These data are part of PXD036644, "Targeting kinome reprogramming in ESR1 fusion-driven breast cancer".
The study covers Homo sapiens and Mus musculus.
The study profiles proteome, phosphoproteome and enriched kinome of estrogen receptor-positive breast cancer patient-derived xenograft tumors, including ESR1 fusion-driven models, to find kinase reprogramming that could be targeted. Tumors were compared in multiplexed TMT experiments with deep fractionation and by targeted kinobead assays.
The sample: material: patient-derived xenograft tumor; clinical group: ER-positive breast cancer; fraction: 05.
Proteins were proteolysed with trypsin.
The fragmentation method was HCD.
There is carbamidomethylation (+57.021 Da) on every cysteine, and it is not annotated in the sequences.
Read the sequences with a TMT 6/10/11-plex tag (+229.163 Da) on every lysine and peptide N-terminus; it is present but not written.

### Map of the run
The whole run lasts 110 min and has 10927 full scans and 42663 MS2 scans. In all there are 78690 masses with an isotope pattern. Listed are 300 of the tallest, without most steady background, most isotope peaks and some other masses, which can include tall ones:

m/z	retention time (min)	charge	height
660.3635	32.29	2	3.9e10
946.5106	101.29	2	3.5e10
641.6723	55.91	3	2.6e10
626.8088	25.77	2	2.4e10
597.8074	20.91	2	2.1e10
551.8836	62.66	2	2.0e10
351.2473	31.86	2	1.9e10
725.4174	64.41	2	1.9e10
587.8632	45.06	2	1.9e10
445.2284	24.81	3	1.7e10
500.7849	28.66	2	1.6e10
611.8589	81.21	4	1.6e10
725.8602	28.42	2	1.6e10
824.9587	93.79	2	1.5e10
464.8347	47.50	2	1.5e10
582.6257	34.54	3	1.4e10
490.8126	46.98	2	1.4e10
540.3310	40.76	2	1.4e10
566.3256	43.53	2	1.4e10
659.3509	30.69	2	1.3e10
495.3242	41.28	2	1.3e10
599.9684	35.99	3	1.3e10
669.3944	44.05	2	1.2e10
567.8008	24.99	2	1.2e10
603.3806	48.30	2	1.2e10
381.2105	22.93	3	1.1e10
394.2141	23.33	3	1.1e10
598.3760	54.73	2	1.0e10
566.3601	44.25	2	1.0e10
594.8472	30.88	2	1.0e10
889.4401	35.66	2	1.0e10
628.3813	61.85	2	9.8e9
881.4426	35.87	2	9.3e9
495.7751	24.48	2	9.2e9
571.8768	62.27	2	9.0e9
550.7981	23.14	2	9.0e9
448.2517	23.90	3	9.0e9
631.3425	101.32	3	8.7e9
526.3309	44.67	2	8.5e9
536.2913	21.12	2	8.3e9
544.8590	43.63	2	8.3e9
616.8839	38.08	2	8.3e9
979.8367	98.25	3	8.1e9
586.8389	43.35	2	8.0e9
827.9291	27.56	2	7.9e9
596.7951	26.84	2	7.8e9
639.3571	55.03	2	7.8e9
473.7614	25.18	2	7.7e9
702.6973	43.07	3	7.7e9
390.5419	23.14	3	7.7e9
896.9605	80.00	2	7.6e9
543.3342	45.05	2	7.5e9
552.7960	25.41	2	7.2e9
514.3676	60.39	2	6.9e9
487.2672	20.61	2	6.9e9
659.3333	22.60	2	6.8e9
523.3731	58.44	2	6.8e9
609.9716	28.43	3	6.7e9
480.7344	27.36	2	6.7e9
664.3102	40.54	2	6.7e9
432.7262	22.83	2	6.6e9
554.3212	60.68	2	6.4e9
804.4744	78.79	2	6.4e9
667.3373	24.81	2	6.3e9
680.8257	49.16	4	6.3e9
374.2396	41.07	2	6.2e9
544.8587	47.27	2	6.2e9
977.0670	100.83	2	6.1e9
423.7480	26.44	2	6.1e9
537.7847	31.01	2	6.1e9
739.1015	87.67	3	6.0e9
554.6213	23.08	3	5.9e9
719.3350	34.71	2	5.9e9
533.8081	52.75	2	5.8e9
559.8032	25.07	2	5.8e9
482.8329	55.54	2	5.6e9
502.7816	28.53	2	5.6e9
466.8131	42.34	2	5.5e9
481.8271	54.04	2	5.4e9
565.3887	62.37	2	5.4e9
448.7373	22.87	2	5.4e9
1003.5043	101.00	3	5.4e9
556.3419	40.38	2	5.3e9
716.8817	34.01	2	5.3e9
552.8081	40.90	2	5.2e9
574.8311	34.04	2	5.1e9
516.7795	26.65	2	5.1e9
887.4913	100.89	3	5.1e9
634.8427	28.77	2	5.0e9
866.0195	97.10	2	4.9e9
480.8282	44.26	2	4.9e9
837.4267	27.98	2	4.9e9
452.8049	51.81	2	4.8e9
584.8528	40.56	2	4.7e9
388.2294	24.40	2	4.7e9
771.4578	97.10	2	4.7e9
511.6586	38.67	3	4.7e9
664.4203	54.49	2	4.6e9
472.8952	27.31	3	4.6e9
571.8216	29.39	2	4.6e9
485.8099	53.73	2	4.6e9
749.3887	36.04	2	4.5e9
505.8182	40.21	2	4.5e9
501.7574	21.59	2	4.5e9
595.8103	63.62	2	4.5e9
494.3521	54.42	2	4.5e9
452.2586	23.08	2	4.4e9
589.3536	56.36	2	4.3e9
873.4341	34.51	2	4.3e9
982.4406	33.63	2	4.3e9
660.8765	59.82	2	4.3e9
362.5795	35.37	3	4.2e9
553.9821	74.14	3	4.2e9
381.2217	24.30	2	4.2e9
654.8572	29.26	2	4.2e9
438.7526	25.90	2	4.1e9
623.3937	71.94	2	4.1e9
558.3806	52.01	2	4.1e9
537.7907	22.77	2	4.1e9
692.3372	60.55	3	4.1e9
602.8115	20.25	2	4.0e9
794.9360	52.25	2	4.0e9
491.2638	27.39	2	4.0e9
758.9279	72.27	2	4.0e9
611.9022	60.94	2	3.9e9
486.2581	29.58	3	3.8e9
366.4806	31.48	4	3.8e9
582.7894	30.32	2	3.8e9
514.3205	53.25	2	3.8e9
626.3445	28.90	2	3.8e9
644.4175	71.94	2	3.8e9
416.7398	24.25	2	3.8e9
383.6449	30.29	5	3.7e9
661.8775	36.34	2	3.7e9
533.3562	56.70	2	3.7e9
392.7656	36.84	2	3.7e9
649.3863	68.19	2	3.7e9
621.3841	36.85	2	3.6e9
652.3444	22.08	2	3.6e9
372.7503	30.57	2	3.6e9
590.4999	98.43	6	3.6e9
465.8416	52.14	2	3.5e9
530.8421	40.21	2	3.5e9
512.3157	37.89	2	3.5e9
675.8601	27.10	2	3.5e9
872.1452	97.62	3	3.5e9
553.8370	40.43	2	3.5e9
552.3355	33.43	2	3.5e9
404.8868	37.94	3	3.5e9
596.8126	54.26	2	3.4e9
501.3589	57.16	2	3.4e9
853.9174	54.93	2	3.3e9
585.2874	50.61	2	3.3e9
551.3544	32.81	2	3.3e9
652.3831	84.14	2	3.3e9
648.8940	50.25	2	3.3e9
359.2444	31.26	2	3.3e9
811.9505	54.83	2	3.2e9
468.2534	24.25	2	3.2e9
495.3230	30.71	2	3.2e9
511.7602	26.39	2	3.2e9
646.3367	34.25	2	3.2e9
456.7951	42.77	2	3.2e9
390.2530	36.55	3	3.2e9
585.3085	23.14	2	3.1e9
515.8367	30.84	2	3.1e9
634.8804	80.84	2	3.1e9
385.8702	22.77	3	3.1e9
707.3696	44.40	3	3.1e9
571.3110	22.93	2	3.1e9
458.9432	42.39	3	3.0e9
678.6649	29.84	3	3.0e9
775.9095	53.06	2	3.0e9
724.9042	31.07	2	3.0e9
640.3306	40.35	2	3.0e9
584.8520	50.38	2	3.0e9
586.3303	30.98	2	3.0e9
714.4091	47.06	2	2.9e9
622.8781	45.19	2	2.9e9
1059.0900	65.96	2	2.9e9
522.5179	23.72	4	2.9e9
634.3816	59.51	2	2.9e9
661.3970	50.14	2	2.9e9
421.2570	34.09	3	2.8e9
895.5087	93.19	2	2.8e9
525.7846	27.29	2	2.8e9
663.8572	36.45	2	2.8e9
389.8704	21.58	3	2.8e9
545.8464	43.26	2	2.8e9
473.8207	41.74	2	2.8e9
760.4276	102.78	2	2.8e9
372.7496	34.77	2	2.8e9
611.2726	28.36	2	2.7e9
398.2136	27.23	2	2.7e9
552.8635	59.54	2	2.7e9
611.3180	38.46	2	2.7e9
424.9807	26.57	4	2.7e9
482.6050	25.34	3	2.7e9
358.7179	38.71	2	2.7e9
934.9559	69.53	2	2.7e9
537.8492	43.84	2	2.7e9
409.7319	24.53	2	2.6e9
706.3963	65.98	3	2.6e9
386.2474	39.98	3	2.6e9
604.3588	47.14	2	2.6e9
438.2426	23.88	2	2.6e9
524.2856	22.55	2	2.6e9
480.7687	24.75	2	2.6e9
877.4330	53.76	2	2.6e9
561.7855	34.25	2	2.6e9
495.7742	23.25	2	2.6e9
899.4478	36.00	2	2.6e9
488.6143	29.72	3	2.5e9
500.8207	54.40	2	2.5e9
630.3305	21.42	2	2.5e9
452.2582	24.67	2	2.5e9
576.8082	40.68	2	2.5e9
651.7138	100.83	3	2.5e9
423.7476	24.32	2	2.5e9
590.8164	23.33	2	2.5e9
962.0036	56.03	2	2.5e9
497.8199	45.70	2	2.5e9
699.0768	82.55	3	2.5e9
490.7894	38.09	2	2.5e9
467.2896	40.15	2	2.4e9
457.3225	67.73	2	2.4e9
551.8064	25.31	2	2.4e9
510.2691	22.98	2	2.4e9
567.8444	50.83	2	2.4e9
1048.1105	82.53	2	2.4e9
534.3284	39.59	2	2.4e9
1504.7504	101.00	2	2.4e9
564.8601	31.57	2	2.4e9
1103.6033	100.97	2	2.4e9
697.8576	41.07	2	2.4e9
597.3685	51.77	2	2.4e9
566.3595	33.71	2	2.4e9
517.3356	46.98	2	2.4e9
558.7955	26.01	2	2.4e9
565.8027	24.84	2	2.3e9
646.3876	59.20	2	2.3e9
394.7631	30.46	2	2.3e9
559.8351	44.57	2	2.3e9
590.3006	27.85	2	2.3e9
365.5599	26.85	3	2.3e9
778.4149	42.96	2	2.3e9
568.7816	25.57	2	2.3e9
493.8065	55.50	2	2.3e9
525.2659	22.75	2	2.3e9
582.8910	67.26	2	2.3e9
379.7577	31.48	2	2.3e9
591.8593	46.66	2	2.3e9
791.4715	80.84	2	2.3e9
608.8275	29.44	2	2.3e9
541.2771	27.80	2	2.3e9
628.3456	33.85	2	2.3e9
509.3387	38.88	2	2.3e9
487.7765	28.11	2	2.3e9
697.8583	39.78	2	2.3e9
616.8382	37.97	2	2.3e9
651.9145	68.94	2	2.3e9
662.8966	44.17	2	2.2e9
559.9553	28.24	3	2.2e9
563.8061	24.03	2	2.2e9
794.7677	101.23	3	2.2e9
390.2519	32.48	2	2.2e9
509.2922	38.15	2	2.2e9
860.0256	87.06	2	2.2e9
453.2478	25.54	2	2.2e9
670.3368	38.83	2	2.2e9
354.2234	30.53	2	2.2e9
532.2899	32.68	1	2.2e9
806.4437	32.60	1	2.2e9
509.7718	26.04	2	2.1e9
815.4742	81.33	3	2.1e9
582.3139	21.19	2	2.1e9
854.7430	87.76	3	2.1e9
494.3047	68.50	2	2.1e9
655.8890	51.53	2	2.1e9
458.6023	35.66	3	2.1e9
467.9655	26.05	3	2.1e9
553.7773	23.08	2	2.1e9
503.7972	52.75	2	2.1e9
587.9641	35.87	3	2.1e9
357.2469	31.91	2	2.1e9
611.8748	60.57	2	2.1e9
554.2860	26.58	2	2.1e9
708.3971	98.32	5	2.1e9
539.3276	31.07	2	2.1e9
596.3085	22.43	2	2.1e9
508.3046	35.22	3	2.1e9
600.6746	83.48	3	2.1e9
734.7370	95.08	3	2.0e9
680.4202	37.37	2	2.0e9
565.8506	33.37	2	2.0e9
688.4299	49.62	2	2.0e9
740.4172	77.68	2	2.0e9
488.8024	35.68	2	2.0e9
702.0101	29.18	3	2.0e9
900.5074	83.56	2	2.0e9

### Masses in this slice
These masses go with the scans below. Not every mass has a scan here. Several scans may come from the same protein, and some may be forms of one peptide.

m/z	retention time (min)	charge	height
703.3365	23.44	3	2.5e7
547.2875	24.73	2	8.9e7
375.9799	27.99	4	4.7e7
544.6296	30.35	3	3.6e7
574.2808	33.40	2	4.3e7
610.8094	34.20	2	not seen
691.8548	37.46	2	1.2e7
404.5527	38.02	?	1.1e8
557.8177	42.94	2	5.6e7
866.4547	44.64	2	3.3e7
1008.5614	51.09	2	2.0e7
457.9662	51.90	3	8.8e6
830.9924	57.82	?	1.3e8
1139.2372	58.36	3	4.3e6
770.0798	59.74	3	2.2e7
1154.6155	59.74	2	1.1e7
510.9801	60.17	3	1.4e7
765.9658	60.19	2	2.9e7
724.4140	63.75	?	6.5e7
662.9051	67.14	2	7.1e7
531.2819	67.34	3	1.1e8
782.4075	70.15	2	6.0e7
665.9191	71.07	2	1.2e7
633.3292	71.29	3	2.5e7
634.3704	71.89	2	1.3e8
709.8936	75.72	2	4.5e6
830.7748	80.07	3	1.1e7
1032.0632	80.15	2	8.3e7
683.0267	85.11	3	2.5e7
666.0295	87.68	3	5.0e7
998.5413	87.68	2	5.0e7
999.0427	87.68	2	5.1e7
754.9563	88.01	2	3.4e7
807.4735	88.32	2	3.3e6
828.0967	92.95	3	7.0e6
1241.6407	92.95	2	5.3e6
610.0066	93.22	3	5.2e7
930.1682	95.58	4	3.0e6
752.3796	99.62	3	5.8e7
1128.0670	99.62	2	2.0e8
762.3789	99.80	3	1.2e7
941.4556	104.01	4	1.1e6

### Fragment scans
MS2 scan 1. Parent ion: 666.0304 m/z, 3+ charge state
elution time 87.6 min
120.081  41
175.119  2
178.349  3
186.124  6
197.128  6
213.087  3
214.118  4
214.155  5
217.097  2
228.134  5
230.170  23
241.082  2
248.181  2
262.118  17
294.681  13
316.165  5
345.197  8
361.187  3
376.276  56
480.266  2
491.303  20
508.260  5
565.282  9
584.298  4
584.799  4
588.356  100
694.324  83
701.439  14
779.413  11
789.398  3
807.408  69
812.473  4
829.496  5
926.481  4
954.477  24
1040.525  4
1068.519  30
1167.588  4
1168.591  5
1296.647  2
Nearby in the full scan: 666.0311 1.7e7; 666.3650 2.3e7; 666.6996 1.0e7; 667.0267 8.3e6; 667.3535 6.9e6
Proposed sequence: DYGEIFNVQLPDK (confident, 99%)
From: ATPase family AAA domain-containing protein 2 (ATAD2, Q6PL18)
Labelled peaks:
376.276	y1
491.303	y2
588.356	y3
294.681	y3++
701.439	y4
829.496	y5
345.197	b1
508.260	b2
565.282	b3
694.324	b4
807.408	b5
954.477	b6
1068.519	b7
1167.588	b8
812.473	y5-NH3
789.398	b5-H2O
480.266	a2
779.413	a5
926.481	a6
1040.525	a7
186.124	NV-CO internal
213.087	PD internal
214.118	NV internal
228.134	VQ internal
262.118	FN internal
361.187	FNV internal
120.081	immonium F
230.170	whole tag
1168.591	b8 isotope

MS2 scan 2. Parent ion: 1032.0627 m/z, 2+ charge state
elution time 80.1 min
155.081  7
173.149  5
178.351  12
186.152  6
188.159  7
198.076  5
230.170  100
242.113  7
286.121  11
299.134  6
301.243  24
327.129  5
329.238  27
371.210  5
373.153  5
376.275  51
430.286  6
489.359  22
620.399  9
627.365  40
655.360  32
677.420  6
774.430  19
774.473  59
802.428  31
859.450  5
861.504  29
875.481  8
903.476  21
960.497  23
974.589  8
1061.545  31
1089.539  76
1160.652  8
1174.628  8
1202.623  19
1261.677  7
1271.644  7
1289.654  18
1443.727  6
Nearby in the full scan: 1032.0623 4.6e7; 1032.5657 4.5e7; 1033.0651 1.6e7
Proposed sequence: VTN(-17.03)GAFTGEISPGMIK (likely, 70%)
From: Triosephosphate isomerase (TPI1, P60174), if the peptide is right
Labelled peaks:
376.275	y1
489.359	y2
620.399	y3
677.420	y4
774.473	y5
861.504	y6
974.589	y7
1160.652	y9
329.238	b1
430.286	b2
655.360	b5
802.428	b6
903.476	b7
960.497	b8
1089.539	b9
1202.623	b10
1289.654	b11
1443.727	b13
1271.644	b11-H2O
301.243	a1
627.365	a5
774.430	a6
875.481	a7
1061.545	a9
1174.628	a10
155.081	PG internal
242.113	SPG internal
286.121	PGM internal
327.129	TN(-17.03)GA internal
373.153	N(-17.03)GAF internal
230.170	whole tag

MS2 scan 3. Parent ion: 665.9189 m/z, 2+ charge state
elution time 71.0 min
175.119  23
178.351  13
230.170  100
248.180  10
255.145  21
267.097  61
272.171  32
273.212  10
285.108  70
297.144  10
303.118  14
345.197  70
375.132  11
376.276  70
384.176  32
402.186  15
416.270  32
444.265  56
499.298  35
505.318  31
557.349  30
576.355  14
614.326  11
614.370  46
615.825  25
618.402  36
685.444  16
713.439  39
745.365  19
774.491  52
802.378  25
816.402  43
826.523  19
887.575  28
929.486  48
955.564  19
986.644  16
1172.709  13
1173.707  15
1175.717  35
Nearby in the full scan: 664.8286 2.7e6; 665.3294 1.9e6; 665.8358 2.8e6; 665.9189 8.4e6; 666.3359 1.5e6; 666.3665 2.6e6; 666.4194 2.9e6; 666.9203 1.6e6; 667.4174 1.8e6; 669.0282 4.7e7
Proposed sequence: DVIGVLEK (confident, 99%)
From: Protein-tyrosine kinase 2-beta (PTK2B, Q14289)
Labelled peaks:
376.276	y1
505.318	y2
618.402	y3
774.491	y5
887.575	y6
986.644	y7
345.197	b1
444.265	b2
557.349	b3
614.370	b4
713.439	b5
826.523	b6
955.564	b7
416.270	a2
685.444	a5
230.170	whole tag

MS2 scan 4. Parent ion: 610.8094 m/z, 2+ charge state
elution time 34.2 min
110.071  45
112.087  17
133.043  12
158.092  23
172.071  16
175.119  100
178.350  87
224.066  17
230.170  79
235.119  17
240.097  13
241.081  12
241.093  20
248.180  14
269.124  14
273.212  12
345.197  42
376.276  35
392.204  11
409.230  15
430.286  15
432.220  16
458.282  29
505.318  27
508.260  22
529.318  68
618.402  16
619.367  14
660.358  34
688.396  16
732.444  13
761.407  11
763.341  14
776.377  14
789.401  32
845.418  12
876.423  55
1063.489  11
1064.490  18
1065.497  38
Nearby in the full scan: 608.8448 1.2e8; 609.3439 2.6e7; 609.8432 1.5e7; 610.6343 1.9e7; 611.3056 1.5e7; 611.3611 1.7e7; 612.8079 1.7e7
Proposed sequence: DIAMEQER (confident, 99%)
From: Protein-tyrosine kinase 2-beta (PTK2B, Q14289)
Labelled peaks:
175.119	y1
432.220	y3
763.341	y6
876.423	y7
345.197	b1
458.282	b2
529.318	b3
660.358	b4
789.401	b5
158.092	y1-NH3
430.286	a2
761.407	a5
112.087	immonium R-NH3
230.170	whole tag

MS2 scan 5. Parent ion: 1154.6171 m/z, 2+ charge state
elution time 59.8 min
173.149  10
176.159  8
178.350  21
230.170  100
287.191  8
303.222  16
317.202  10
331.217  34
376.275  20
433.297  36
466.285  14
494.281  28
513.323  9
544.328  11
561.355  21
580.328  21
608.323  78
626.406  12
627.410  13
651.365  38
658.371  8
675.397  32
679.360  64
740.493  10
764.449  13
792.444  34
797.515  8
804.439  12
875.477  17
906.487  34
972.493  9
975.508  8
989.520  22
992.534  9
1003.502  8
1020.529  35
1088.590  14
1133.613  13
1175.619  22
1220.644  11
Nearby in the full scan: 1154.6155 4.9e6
Proposed sequence: TYNALNNLSVNAENQGK (confident, 99%)
From: Armadillo repeat-containing X-linked protein 1 (ARMCX1, Q9P291)
Labelled peaks:
376.275	y1
433.297	y2
561.355	y3
675.397	y4
804.439	y5
875.477	y6
989.520	y7
1088.590	y8
1175.619	y9
331.217	b1
494.281	b2
608.323	b3
679.360	b4
792.444	b5
906.487	b6
1020.529	b7
1133.613	b8
1220.644	b9
544.328	y3-NH3
658.371	y4-NH3
972.493	y7-NH3
1003.502	b7-NH3
303.222	a1
466.285	a2
580.328	a3
651.365	a4
764.449	a5
992.534	a7
230.170	whole tag

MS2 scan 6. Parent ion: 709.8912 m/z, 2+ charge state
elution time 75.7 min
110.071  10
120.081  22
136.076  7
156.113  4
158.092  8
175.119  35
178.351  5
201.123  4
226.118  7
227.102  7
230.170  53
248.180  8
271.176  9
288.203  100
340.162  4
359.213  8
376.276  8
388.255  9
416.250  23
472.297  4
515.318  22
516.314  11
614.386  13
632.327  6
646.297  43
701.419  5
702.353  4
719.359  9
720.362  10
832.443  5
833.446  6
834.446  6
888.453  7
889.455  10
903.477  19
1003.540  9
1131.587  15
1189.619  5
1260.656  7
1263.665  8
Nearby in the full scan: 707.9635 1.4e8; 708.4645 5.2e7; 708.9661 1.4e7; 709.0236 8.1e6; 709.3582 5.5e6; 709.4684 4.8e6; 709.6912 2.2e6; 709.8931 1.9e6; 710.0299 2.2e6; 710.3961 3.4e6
Proposed sequence: WVVSSDLDLR (confident, 99%)
From: F-box only protein 9 (FBXO9, Q9UK97)
Labelled peaks:
175.119	y1
288.203	y2
516.314	y4
1003.540	y9
416.250	b1
515.318	b2
614.386	b3
701.419	b4
903.477	b6
1131.587	b8
158.092	y1-NH3
271.176	y2-NH3
388.255	a1
230.170	whole tag

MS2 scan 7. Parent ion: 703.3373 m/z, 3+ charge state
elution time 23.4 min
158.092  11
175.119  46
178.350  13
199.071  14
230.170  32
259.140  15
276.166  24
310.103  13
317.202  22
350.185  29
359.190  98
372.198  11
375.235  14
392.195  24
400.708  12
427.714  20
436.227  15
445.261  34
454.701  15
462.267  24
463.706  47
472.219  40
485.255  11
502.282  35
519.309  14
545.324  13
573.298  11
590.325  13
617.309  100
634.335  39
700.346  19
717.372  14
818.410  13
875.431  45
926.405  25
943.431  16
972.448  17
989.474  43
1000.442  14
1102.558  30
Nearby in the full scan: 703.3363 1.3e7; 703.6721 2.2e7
Proposed sequence: unknown

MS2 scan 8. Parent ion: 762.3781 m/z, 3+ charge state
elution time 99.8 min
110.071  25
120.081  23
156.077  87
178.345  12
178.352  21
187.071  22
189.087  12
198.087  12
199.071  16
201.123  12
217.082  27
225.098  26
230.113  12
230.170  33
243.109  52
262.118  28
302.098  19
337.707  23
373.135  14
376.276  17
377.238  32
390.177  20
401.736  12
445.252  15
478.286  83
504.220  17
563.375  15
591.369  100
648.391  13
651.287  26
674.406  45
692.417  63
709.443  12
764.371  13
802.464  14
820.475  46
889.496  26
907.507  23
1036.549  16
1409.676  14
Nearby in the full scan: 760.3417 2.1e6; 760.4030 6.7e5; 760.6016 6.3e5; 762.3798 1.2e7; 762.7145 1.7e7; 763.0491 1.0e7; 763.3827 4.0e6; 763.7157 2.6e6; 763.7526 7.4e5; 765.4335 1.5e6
Proposed sequence: FTLTQSEADADILFNFSH (confident, 99%)
From: Tubulin--tyrosine ligase-like protein 12 (TTLL12, Q14166)
Labelled peaks:
156.077	y1
243.109	y2
390.177	y3
504.220	y4
651.287	y5
764.371	y6
377.238	b1
478.286	b2
591.369	b3
692.417	b4
820.475	b5
907.507	b6
1036.549	b7
225.098	y2-H2O
674.406	b4-H2O
802.464	b5-H2O
889.496	b6-H2O
563.375	a3
187.071	AD internal
189.087	SE-CO internal
199.071	SE-H2O internal
217.082	SE internal
230.113	TQ internal
262.118	FN internal
302.098	DAD internal
373.135	ADAD internal
110.071	immonium H
120.081	immonium F
230.170	whole tag

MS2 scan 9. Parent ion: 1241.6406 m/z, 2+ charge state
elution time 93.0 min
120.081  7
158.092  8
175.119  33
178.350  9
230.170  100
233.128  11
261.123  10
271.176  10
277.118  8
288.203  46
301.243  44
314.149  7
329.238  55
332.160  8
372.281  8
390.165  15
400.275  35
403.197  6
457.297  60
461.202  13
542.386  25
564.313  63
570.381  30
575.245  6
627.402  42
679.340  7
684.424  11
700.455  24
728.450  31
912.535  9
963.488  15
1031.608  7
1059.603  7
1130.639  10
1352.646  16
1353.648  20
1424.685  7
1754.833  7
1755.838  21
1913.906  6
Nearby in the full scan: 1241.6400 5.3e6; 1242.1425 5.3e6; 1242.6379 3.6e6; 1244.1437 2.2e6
Proposed sequence: VAGLGTPSFAPYEANVDFEIR (confident, 99%)
From: DNA polymerase delta catalytic subunit (POLD1, P28340)
Labelled peaks:
175.119	y1
288.203	y2
564.313	y4
679.340	y5
963.488	y8
1352.646	y11
1754.833	y15
329.238	b1
400.275	b2
457.297	b3
570.381	b4
627.402	b5
728.450	b6
912.535	b8
1059.603	b9
1130.639	b10
158.092	y1-NH3
271.176	y2-NH3
301.243	a1
372.281	a2
542.386	a4
700.455	a6
1031.608	a9
233.128	PY-CO internal
261.123	PY internal
277.118	FE internal
314.149	PSF-H2O internal
332.160	PSF internal
390.165	PYE internal
403.197	PSFA internal
461.202	APYE internal
575.245	PYEAN internal
120.081	immonium F
230.170	whole tag
1353.648	y11 isotope

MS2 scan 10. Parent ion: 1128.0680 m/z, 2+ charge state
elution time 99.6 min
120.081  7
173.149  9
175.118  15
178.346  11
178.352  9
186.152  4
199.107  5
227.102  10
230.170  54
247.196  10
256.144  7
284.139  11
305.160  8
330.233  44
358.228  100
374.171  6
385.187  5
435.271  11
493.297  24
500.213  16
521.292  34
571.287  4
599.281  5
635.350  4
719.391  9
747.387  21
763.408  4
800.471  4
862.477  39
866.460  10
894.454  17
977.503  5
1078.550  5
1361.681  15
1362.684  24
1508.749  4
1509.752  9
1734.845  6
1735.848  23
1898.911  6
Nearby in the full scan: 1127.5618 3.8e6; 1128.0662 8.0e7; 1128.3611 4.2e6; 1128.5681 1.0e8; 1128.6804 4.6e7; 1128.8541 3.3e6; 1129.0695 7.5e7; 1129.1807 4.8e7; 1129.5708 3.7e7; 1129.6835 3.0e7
Proposed sequence: QYPEFPWTDVQAEIFR (confident, 99%)
From: Tubulin--tyrosine ligase-like protein 12 (TTLL12, Q14166)
Labelled peaks:
175.118	y1
435.271	y3
635.350	y5
763.408	y6
862.477	y7
977.503	y8
1078.550	y9
1361.681	y11
1508.749	y12
1734.845	y14
358.228	b1
521.292	b2
747.387	b4
894.454	b5
305.160	y2-NH3
330.233	a1
493.297	a2
719.391	a4
866.460	a5
199.107	PE-CO internal
227.102	PE internal
256.144	PW-CO internal
284.139	PW internal
374.171	PEF internal
385.187	PWT internal
500.213	PWTD internal
599.281	PWTDV internal
120.081	immonium F
230.170	whole tag
1362.684	y11 isotope

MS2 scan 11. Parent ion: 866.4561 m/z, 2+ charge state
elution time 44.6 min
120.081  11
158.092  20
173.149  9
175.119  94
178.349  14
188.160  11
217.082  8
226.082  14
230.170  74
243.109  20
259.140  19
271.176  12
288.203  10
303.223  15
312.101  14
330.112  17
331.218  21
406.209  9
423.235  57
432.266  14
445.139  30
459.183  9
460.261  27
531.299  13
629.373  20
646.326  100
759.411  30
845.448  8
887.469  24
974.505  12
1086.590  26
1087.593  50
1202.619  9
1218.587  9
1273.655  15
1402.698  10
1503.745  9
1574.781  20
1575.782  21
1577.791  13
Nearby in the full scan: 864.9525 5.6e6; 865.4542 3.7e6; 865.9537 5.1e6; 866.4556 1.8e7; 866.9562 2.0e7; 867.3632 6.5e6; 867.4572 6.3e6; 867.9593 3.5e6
Proposed sequence: TEADLQSENQVLR (confident, 99%)
From: [F-actin]-monooxygenase MICAL1 (Mical1, Q8VDP3, Mus musculus)
Labelled peaks:
175.119	y1
288.203	y2
629.373	y5
845.448	y7
1086.590	y9
331.218	b1
460.261	b2
531.299	b3
646.326	b4
759.411	b5
887.469	b6
974.505	b7
158.092	y1-NH3
271.176	y2-NH3
303.223	a1
432.266	a2
217.082	SE internal
243.109	NQ internal
459.183	QSEN internal
230.170	whole tag

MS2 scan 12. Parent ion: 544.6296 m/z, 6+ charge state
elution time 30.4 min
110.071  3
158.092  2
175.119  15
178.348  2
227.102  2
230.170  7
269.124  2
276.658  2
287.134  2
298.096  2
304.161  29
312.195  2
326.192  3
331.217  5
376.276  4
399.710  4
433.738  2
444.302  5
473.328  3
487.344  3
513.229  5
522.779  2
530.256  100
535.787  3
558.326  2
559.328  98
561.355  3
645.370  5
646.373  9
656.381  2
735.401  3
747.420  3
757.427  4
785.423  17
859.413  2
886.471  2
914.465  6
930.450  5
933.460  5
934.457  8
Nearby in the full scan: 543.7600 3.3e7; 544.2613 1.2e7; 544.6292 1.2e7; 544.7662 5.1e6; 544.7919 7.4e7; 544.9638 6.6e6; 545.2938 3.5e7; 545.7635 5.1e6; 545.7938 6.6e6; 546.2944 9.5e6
Proposed sequence: unassigned

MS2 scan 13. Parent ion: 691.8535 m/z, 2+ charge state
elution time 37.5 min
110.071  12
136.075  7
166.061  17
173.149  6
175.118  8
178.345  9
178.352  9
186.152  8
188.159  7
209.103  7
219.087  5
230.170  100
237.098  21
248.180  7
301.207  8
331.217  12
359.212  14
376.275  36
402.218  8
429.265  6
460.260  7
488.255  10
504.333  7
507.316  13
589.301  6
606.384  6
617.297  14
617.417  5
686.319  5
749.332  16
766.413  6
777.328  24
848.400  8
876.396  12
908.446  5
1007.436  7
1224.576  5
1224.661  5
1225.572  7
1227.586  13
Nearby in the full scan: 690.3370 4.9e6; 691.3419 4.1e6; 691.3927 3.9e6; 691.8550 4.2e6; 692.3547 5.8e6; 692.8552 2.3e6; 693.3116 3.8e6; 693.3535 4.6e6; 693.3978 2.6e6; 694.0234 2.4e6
Proposed sequence: EEECVMK (confident, 99%)
From: Protein-tyrosine kinase 2-beta (PTK2B, Q14289)
Labelled peaks:
376.275	y1
507.316	y2
606.384	y3
766.413	y4
359.212	b1
488.255	b2
617.297	b3
777.328	b4
876.396	b5
1007.436	b6
331.217	a1
460.260	a2
589.301	a3
749.332	a4
848.400	a5
230.170	whole tag

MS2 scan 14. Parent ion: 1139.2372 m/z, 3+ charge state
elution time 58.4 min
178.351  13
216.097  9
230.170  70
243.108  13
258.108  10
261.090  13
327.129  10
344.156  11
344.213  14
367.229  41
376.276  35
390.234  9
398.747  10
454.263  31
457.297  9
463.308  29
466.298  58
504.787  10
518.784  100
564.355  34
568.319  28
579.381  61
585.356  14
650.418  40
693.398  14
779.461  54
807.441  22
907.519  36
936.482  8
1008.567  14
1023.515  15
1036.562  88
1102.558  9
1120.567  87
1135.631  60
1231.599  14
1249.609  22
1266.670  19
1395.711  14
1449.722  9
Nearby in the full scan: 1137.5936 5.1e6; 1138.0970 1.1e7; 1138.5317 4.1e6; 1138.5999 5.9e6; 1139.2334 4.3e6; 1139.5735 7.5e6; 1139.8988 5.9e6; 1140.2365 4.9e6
Proposed sequence: HVIAEQEVMETNQVESIEPSENETSK (confident, 99%)
From: Pinin (Pnn, O35691, Mus musculus)
Labelled peaks:
376.276	y1
463.308	y2
564.355	y3
693.398	y4
807.441	y5
936.482	y6
1023.515	y7
1120.567	y8
1249.609	y9
1449.722	y11
367.229	b1
466.298	b2
579.381	b3
650.418	b4
779.461	b5
390.234	b5++
907.519	b6
454.263	b6++
1036.562	b7
518.784	b7++
1135.631	b8
568.319	b8++
1266.670	b9
1395.711	b10
1102.558	y8-H2O
1231.599	y9-H2O
1008.567	a7
216.097	TN internal
243.108	NQ internal
258.108	EQ internal
261.090	ME internal
344.156	TNQ internal
230.170	whole tag

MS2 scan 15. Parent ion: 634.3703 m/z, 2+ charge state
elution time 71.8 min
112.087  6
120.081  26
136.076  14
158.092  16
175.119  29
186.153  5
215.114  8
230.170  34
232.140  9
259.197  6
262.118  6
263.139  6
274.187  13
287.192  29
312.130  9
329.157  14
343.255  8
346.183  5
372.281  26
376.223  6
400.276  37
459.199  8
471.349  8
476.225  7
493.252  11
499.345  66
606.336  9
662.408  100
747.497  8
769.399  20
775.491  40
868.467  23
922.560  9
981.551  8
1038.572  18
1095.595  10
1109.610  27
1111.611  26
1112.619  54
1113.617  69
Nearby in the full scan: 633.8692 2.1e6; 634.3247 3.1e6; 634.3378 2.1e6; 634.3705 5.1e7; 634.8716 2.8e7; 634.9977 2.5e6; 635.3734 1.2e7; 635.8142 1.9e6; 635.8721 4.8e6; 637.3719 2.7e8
Proposed sequence: GIVYIFNGR (possible, 50%); GLVYIFNGR (possible, 50%)
I/L variants: identical fragment masses.
From: Integrin alpha-V (ITGAV, P06756)
Labelled peaks, taking the likeliest candidate:
175.119	y1
232.140	y2
346.183	y3
493.252	y4
606.336	y5
769.399	y6
868.467	y7
981.551	y8
287.192	b1
400.276	b2
499.345	b3
662.408	b4
775.491	b5
922.560	b6
158.092	y1-NH3
215.114	y2-NH3
329.157	y3-NH3
476.225	y4-NH3
259.197	a1
372.281	a2
471.349	a3
747.497	a5
262.118	FN internal
263.139	VY internal
376.223	IVY internal
112.087	immonium R-NH3
120.081	immonium F
136.076	immonium Y
230.170	whole tag

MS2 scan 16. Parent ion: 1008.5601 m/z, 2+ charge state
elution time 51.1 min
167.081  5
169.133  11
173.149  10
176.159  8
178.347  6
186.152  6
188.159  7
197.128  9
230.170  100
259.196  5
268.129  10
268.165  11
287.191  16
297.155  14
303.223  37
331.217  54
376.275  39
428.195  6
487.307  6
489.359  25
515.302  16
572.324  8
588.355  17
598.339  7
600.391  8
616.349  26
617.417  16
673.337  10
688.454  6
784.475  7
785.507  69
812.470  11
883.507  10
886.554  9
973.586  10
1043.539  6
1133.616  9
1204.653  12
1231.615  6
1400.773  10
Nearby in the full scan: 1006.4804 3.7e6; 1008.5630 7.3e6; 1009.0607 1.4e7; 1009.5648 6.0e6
Proposed sequence: TPSTPVACSTPAQLK (confident, 99%)
From: ATPase family AAA domain-containing protein 2 (ATAD2, Q6PL18)
Labelled peaks:
376.275	y1
489.359	y2
617.417	y3
688.454	y4
785.507	y5
886.554	y6
973.586	y7
1133.616	y8
1204.653	y9
1400.773	y11
331.217	b1
515.302	b3
616.349	b4
812.470	b6
883.507	b7
1043.539	b8
1231.615	b10
600.391	y3-NH3
598.339	b4-H2O
303.223	a1
487.307	a3
588.355	a4
784.475	a6
169.133	PV-CO internal
197.128	PV internal
268.165	PVA internal
297.155	PAQ internal
428.195	PVAC internal
230.170	whole tag

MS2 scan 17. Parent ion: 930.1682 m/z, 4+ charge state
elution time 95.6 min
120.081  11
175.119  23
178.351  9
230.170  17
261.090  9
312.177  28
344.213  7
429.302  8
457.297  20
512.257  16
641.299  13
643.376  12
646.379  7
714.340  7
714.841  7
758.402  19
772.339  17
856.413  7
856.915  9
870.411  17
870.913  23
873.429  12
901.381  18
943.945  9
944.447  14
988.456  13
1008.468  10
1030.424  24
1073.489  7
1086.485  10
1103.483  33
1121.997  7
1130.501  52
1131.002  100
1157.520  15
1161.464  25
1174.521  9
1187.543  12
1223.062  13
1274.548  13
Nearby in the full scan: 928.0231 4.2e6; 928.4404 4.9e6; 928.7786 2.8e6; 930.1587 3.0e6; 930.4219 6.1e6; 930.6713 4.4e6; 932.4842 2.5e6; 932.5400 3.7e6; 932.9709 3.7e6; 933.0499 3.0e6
Proposed sequence: GGLWDDDDAPRPSQFEEDLALMEEMEAEHR (confident, 99%)
From: DNA polymerase delta catalytic subunit (POLD1, P28340)
Labelled peaks:
175.119	y1
312.177	y2
512.257	y4
641.299	y5
772.339	y6
901.381	y7
1030.424	y8
1161.464	y9
1274.548	y10
344.213	b2
457.297	b3
643.376	b4
758.402	b5
873.429	b6
988.456	b7
1103.483	b8
1174.521	b9
714.340	b11++
870.411	b14++
943.945	b15++
1008.468	b16++
1130.501	b18++
1121.997	b18-NH3++
429.302	a3
261.090	ME internal
120.081	immonium F
230.170	whole tag
714.841	b11++ isotope
870.913	b14++ isotope
944.447	b15++ isotope
1131.002	b18++ isotope

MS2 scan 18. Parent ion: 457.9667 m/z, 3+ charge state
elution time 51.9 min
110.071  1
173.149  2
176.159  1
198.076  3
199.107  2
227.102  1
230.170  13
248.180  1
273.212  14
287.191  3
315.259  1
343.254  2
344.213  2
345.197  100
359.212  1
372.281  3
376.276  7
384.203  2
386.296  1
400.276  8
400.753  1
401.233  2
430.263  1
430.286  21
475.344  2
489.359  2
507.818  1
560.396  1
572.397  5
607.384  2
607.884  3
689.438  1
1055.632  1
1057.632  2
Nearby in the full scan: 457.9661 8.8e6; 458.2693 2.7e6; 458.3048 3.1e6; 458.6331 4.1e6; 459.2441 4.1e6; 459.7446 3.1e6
Proposed sequence: GIPFRPVK (probable, 90%)
From: tRNA (uracil-5-)-methyltransferase homolog A (TRMT2A, Q8IZ69)
Labelled peaks:
376.276	y1
475.344	y2
572.397	y3
287.191	b1
400.276	b2
400.753	b5++
372.281	a2
230.170	whole tag

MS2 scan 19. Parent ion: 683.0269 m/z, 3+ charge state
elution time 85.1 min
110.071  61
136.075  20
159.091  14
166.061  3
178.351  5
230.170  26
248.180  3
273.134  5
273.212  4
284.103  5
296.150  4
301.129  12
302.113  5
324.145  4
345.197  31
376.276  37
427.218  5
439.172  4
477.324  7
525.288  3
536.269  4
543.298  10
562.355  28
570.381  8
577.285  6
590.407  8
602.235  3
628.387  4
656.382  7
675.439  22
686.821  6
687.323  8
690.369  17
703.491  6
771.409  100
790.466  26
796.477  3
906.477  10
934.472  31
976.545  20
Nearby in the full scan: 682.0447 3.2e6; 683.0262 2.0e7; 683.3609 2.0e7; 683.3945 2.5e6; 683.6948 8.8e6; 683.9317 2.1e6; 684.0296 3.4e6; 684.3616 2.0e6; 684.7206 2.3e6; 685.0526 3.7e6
Proposed sequence: DPTLDYHWDLWK (confident, 99%)
From: Cathepsin S (Ctss, O70370, Mus musculus)
Labelled peaks:
376.276	y1
562.355	y2
675.439	y3
790.466	y4
976.545	y5
345.197	b1
543.298	b3
656.382	b4
771.409	b5
934.472	b6
536.269	b7++
686.821	b9++
525.288	b3-H2O
628.387	a4
906.477	a6
273.134	YH-CO internal
296.150	HW-CO internal
301.129	YH internal
302.113	WD internal
324.145	HW internal
427.218	PTLD internal
439.172	HWD internal
602.235	DYHW internal
110.071	immonium H
136.075	immonium Y
159.091	immonium W
230.170	whole tag
687.323	b9++ isotope

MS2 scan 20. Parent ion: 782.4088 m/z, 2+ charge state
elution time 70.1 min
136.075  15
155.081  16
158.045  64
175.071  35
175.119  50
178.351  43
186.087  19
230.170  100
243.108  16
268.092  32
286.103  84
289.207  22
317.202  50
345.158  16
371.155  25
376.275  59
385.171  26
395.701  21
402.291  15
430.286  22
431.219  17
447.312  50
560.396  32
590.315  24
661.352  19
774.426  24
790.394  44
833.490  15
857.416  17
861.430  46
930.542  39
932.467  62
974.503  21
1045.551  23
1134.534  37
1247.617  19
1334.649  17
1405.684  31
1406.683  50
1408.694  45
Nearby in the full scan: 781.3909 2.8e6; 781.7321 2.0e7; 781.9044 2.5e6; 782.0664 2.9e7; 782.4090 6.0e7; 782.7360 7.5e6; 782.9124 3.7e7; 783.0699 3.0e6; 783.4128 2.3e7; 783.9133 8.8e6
Proposed sequence: SICAEAALCALR (confident, 99%)
From: ATPase family AAA domain-containing protein 2 (ATAD2, Q6PL18)
Labelled peaks:
175.119	y1
774.426	y7
974.503	y9
1134.534	y10
1247.617	y11
317.202	b1
430.286	b2
590.315	b3
661.352	b4
790.394	b5
861.430	b6
932.467	b7
1045.551	b8
289.207	a1
402.291	a2
345.158	ICA internal
230.170	whole tag

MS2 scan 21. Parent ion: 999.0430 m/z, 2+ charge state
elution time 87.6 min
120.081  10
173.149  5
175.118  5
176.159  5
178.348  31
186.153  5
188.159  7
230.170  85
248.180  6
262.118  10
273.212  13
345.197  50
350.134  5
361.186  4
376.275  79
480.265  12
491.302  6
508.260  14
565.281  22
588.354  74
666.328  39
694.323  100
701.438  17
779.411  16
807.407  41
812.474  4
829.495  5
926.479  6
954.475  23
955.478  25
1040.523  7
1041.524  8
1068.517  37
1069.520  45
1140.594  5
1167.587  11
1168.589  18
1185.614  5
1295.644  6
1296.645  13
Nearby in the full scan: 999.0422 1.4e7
Proposed sequence: DYGEIFNVQLPDK at M+1 (confident, 99%)
From: ATPase family AAA domain-containing protein 2 (ATAD2, Q6PL18)
Labelled peaks:
376.275	y1
491.302	y2
588.354	y3
701.438	y4
829.495	y5
345.197	b1
508.260	b2
565.281	b3
694.323	b4
807.407	b5
954.475	b6
1068.517	b7
1167.587	b8
1295.644	b9
812.474	y5-NH3
480.265	a2
666.328	a4
779.411	a5
926.479	a6
1040.523	a7
262.118	FN internal
350.134	YGE internal
361.186	FNV internal
120.081	immonium F
230.170	whole tag
955.478	b6 isotope
1041.524	a7 isotope
1069.520	b7 isotope
1168.589	b8 isotope
1296.645	b9 isotope

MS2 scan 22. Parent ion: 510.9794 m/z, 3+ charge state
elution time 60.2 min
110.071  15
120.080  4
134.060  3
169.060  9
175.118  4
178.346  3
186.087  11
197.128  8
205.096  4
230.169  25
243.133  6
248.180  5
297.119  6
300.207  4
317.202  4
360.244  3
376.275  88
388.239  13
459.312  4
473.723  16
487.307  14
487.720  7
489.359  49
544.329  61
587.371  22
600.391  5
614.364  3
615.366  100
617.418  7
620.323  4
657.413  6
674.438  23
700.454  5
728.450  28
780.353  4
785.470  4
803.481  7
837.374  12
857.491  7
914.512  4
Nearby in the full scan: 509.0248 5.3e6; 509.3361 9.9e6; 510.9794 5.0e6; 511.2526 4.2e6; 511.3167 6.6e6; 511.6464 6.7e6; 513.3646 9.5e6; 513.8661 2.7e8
Proposed sequence: SAVGALEGQLK (confident, 99%)
From: Cathepsin S (Ctss, O70370, Mus musculus)
Labelled peaks:
376.275	y1
489.359	y2
617.418	y3
674.438	y4
803.481	y5
317.202	b1
388.239	b2
487.307	b3
544.329	b4
615.366	b5
728.450	b6
857.491	b7
914.512	b8
600.391	y3-NH3
657.413	y4-NH3
785.470	y5-H2O
360.244	a2
459.312	a3
587.371	a5
700.454	a6
186.087	GQ internal
243.133	LE internal
230.169	whole tag

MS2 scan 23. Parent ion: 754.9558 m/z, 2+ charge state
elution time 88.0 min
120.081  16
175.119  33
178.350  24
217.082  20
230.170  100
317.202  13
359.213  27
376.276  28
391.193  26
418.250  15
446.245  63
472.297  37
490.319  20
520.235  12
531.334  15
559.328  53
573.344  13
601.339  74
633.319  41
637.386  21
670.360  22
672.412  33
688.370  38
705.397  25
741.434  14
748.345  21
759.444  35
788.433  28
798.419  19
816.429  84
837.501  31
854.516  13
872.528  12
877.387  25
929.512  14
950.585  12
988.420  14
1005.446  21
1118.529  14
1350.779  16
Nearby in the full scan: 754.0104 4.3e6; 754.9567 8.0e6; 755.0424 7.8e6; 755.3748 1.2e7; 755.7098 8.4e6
Proposed sequence: SELISLFNK (confident, 99%)
From: Armadillo repeat-containing X-linked protein 1 (ARMCX1, Q9P291)
Labelled peaks:
376.276	y1
490.319	y2
637.386	y3
837.501	y5
950.585	y6
317.202	b1
446.245	b2
559.328	b3
672.412	b4
759.444	b5
872.528	b6
741.434	b5-H2O
854.516	b6-H2O
418.250	a2
531.334	a3
120.081	immonium F
230.170	whole tag

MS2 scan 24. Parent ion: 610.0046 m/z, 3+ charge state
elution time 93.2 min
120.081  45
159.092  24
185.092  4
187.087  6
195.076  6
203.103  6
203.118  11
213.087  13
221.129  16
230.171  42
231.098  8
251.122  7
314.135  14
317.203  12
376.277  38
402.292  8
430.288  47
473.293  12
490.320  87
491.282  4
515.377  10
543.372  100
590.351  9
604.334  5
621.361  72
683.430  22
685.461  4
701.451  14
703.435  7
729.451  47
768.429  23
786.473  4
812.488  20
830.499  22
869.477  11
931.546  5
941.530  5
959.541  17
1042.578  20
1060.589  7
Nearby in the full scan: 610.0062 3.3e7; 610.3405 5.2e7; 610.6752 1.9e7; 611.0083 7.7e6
Proposed sequence: SLLWTETFMNK (confident, 99%)
From: Integrin alpha-V (ITGAV, P06756)
Labelled peaks:
376.277	y1
490.320	y2
621.361	y3
768.429	y4
869.477	y5
317.203	b1
430.288	b2
543.372	b3
729.451	b4
830.499	b5
959.541	b6
1060.589	b7
473.293	y2-NH3
812.488	b5-H2O
941.530	b6-H2O
1042.578	b7-H2O
402.292	a2
515.377	a3
931.546	a6
604.334	parent-NH3+++
203.103	TE-CO internal
213.087	TE-H2O internal
231.098	TE internal
120.081	immonium F
159.092	immonium W
230.171	whole tag

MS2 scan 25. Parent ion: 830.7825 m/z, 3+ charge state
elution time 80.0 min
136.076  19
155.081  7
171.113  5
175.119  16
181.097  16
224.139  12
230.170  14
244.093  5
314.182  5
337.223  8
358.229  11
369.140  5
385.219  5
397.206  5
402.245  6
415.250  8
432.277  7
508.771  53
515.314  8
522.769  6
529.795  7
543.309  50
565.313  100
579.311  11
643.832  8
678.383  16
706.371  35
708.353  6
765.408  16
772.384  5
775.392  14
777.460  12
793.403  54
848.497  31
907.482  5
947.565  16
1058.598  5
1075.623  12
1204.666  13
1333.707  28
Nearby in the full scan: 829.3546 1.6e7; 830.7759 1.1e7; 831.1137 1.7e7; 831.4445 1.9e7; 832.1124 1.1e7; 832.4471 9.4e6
Proposed sequence: no confident match

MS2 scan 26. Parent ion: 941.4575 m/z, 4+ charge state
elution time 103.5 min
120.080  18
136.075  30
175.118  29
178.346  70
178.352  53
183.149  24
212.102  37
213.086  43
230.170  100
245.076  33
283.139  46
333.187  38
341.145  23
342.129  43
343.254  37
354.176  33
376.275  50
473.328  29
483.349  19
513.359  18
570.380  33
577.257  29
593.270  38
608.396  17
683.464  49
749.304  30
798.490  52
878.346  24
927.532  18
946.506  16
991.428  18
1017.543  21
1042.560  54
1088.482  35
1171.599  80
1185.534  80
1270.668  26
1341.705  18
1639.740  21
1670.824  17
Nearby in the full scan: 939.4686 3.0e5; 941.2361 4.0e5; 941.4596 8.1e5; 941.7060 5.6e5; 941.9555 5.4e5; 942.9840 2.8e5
Proposed sequence: no peptide assigned

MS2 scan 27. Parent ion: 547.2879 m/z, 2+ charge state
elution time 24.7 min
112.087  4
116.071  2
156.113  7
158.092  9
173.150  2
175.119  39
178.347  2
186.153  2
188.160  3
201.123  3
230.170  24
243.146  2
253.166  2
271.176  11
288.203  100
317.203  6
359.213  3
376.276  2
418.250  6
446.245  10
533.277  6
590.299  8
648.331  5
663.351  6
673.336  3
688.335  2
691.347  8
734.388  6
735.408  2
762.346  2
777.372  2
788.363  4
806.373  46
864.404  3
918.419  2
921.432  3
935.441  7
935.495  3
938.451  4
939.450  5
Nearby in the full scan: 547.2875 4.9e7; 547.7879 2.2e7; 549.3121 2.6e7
Proposed sequence: SESGTDLR (confident, 99%)
From: Transcriptional repressor NF-X1 (NFX1, Q12986)
Labelled peaks:
175.119	y1
288.203	y2
648.331	y6
777.372	y7
317.203	b1
446.245	b2
533.277	b3
590.299	b4
691.347	b5
806.373	b6
158.092	y1-NH3
271.176	y2-NH3
673.336	b5-H2O
788.363	b6-H2O
418.250	a2
663.351	a5
112.087	immonium R-NH3
230.170	whole tag

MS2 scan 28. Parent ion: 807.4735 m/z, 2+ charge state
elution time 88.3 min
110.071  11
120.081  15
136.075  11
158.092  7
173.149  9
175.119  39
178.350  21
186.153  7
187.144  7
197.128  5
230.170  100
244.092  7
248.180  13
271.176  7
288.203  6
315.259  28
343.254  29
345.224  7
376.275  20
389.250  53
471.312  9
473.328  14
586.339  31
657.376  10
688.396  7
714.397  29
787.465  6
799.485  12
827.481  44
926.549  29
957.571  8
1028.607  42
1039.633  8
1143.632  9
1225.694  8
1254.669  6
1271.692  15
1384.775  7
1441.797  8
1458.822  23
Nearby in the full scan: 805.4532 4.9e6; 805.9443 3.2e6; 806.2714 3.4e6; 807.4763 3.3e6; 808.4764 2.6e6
Proposed sequence: IQDAGLVLADTLR (confident, 99%)
From: Hydroxyacid-oxoacid transhydrogenase, mitochondrial (ADHFE1, Q8IWW8)
Labelled peaks:
175.119	y1
288.203	y2
389.250	y3
688.396	y6
787.465	y7
957.571	y9
1028.607	y10
1143.632	y11
1271.692	y12
343.254	b1
471.312	b2
586.339	b3
657.376	b4
714.397	b5
827.481	b6
926.549	b7
1039.633	b8
1225.694	b10
158.092	y1-NH3
271.176	y2-NH3
1254.669	y12-NH3
315.259	a1
799.485	a6
244.092	QD internal
230.170	whole tag

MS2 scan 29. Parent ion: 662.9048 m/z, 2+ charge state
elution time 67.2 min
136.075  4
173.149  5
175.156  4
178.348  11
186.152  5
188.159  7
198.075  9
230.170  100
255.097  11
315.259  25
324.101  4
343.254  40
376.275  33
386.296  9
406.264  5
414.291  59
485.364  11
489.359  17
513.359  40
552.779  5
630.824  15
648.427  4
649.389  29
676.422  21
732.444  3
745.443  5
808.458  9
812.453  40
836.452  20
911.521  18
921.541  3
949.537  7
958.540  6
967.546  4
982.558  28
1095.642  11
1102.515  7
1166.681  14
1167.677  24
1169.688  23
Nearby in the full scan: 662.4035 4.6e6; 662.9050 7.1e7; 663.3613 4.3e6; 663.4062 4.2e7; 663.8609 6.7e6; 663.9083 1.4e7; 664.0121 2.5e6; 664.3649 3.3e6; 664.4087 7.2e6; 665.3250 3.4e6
Proposed sequence: LAVYCLK (confident, 99%)
From: DNA polymerase delta catalytic subunit (POLD1, P28340)
Labelled peaks:
376.275	y1
489.359	y2
649.389	y3
812.453	y4
911.521	y5
982.558	y6
343.254	b1
414.291	b2
513.359	b3
676.422	b4
836.452	b5
949.537	b6
315.259	a1
386.296	a2
485.364	a3
648.427	a4
808.458	a5
921.541	a6
324.101	YC internal
136.075	immonium Y
230.170	whole tag

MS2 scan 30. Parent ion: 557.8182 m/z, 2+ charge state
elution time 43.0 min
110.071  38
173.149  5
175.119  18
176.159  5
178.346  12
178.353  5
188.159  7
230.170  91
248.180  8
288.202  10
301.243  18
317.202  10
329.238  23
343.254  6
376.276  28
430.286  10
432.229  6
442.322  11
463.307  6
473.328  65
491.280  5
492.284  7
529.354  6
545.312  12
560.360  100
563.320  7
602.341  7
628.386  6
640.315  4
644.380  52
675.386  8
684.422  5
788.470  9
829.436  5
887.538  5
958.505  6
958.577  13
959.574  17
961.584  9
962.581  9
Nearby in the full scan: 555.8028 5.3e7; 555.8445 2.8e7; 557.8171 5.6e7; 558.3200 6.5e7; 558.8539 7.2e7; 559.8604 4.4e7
Proposed sequence: unknown

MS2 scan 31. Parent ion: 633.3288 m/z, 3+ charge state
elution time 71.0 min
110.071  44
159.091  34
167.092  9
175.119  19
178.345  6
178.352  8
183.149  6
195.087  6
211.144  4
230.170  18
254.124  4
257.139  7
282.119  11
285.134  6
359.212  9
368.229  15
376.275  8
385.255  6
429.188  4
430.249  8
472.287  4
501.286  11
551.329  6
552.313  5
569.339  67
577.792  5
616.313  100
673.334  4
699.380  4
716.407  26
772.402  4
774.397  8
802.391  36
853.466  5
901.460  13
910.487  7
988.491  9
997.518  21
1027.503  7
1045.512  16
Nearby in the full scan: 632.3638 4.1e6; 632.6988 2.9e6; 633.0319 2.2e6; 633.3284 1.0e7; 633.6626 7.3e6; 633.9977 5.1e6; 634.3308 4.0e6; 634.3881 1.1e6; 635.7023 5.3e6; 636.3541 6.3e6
Proposed sequence: EAADWVSGHFPSPIR (confident, 99%)
From: DNA polymerase delta catalytic subunit (POLD1, P28340)
Labelled peaks:
175.119	y1
385.255	y3
472.287	y4
569.339	y5
716.407	y6
853.466	y7
910.487	y8
997.518	y9
359.212	b1
430.249	b2
501.286	b3
616.313	b4
802.391	b5
901.460	b6
988.491	b7
1045.512	b8
368.229	y3-NH3
551.329	y5-H2O
552.313	y5-NH3
699.380	y6-NH3
1027.503	b8-H2O
774.397	a5
167.092	GH-CO internal
183.149	PI-CO internal
195.087	GH internal
211.144	PI internal
257.139	HF-CO internal
282.119	SGH internal
285.134	HF internal
429.188	SGHF internal
110.071	immonium H
159.091	immonium W
230.170	whole tag

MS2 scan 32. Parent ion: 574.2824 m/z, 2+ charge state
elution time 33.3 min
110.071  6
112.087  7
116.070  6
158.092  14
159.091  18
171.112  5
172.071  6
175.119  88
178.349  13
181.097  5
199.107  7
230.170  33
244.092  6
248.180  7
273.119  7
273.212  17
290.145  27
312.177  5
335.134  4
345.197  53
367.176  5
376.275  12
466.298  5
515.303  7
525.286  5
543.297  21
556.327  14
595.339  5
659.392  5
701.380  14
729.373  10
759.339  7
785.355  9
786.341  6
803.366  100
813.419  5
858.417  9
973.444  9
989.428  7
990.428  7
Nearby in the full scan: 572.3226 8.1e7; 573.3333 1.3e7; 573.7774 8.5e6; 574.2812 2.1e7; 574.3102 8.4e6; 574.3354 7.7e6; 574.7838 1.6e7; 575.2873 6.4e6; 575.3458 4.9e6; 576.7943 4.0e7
Proposed sequence: DPTWEDR (confident, 99%)
From: All-trans-retinol 13,14-reductase (RETSAT, Q6NUM9)
Labelled peaks:
175.119	y1
290.145	y2
803.366	y6
345.197	b1
543.297	b3
729.373	b4
858.417	b5
973.444	b6
158.092	y1-NH3
273.119	y2-NH3
785.355	y6-H2O
786.341	y6-NH3
525.286	b3-H2O
515.303	a3
701.380	a4
171.112	PT-CO internal
181.097	PT-H2O internal
199.107	PT internal
112.087	immonium R-NH3
159.091	immonium W
230.170	whole tag

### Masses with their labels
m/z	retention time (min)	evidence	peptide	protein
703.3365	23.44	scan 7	not assigned	-
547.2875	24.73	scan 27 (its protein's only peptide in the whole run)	SESGTDLR	NFX1 (rests on one peptide)
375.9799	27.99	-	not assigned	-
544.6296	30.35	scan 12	not assigned	-
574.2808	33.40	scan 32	DPTWEDR	RETSAT
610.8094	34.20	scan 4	DIAMEQER	PTK2B
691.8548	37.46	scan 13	EEECVMK	PTK2B
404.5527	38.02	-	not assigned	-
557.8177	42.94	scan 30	not assigned	-
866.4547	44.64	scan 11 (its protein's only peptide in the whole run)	TEADLQSENQVLR	Mical1 (rests on one peptide)
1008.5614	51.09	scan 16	TPSTPVACSTPAQLK	ATAD2
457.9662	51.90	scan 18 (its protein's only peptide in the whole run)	GIPFRPVK	TRMT2A (rests on one peptide)
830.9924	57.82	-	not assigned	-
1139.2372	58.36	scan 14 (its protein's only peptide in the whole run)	HVIAEQEVMETNQVESIEPSENETSK	Pnn (rests on one peptide)
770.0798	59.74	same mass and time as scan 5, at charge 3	TYNALNNLSVNAENQGK	ARMCX1
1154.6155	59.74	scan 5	TYNALNNLSVNAENQGK	ARMCX1
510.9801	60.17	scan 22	SAVGALEGQLK	Ctss
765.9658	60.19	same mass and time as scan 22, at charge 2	SAVGALEGQLK	Ctss
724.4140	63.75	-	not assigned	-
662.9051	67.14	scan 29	LAVYCLK	POLD1
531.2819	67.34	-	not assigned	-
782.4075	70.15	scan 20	SICAEAALCALR	ATAD2
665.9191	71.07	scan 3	DVIGVLEK	PTK2B
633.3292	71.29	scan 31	EAADWVSGHFPSPIR	POLD1
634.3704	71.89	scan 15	GIVYIFNGR (I or L uncertain)	ITGAV
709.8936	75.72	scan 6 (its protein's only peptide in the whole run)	WVVSSDLDLR	FBXO9 (rests on one peptide)
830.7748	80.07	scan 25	not assigned	-
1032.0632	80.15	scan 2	VTN(-17.03)GAFTGEISPGMIK (uncertain)	TPI1, if the peptide is right
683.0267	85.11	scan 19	DPTLDYHWDLWK	Ctss
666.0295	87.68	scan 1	DYGEIFNVQLPDK	ATAD2
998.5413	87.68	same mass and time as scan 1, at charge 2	DYGEIFNVQLPDK	ATAD2
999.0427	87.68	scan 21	DYGEIFNVQLPDK at M+1	ATAD2
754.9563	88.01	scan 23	SELISLFNK	ARMCX1
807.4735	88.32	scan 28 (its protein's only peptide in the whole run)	IQDAGLVLADTLR	ADHFE1 (rests on one peptide)
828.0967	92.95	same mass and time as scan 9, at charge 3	VAGLGTPSFAPYEANVDFEIR	POLD1
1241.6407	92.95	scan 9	VAGLGTPSFAPYEANVDFEIR	POLD1
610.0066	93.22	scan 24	SLLWTETFMNK	ITGAV
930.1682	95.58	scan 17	GGLWDDDDAPRPSQFEEDLALMEEMEAEHR	POLD1
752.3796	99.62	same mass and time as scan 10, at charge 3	QYPEFPWTDVQAEIFR	TTLL12
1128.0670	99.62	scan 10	QYPEFPWTDVQAEIFR	TTLL12
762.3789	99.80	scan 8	FTLTQSEADADILFNFSH	TTLL12
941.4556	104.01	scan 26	not assigned	-

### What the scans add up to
- Scans 1, 16, 20 and 21: 3 peptides of ATPase family AAA domain-containing protein 2 (ATAD2, Q6PL18). These scans cover residues 641-652, 914-926 and 1149-1163 of its 1390 residues.
- Scans 3, 4 and 13: 3 peptides of Protein-tyrosine kinase 2-beta (PTK2B, Q14289). These scans cover residues 243-249, 633-640 and 688-695 of its 1009 residues.
- Scans 5 and 23: 2 peptides of Armadillo repeat-containing X-linked protein 1 (ARMCX1, Q9P291). These scans cover residues 267-283 and 371-379 of its 453 residues.
- Scans 8 and 10: 2 peptides of Tubulin--tyrosine ligase-like protein 12 (TTLL12, Q14166). These scans cover residues 323-340 and 538-553 of its 644 residues.
- Scans 9, 17, 29 and 31: 4 peptides of DNA polymerase delta catalytic subunit (POLD1, P28340). These scans cover residues 20-49, 233-253, 508-514 and 777-791 of its 1107 residues.
- Scans 15 and 24: 2 peptides of Integrin alpha-V (ITGAV, P06756). These scans cover residues 401-409 and 931-941 of its 1048 residues.
- Scans 19 and 22: 2 peptides of Cathepsin S (Ctss, O70370, Mus musculus). These scans cover residues 29-40 and 151-161 of its 340 residues.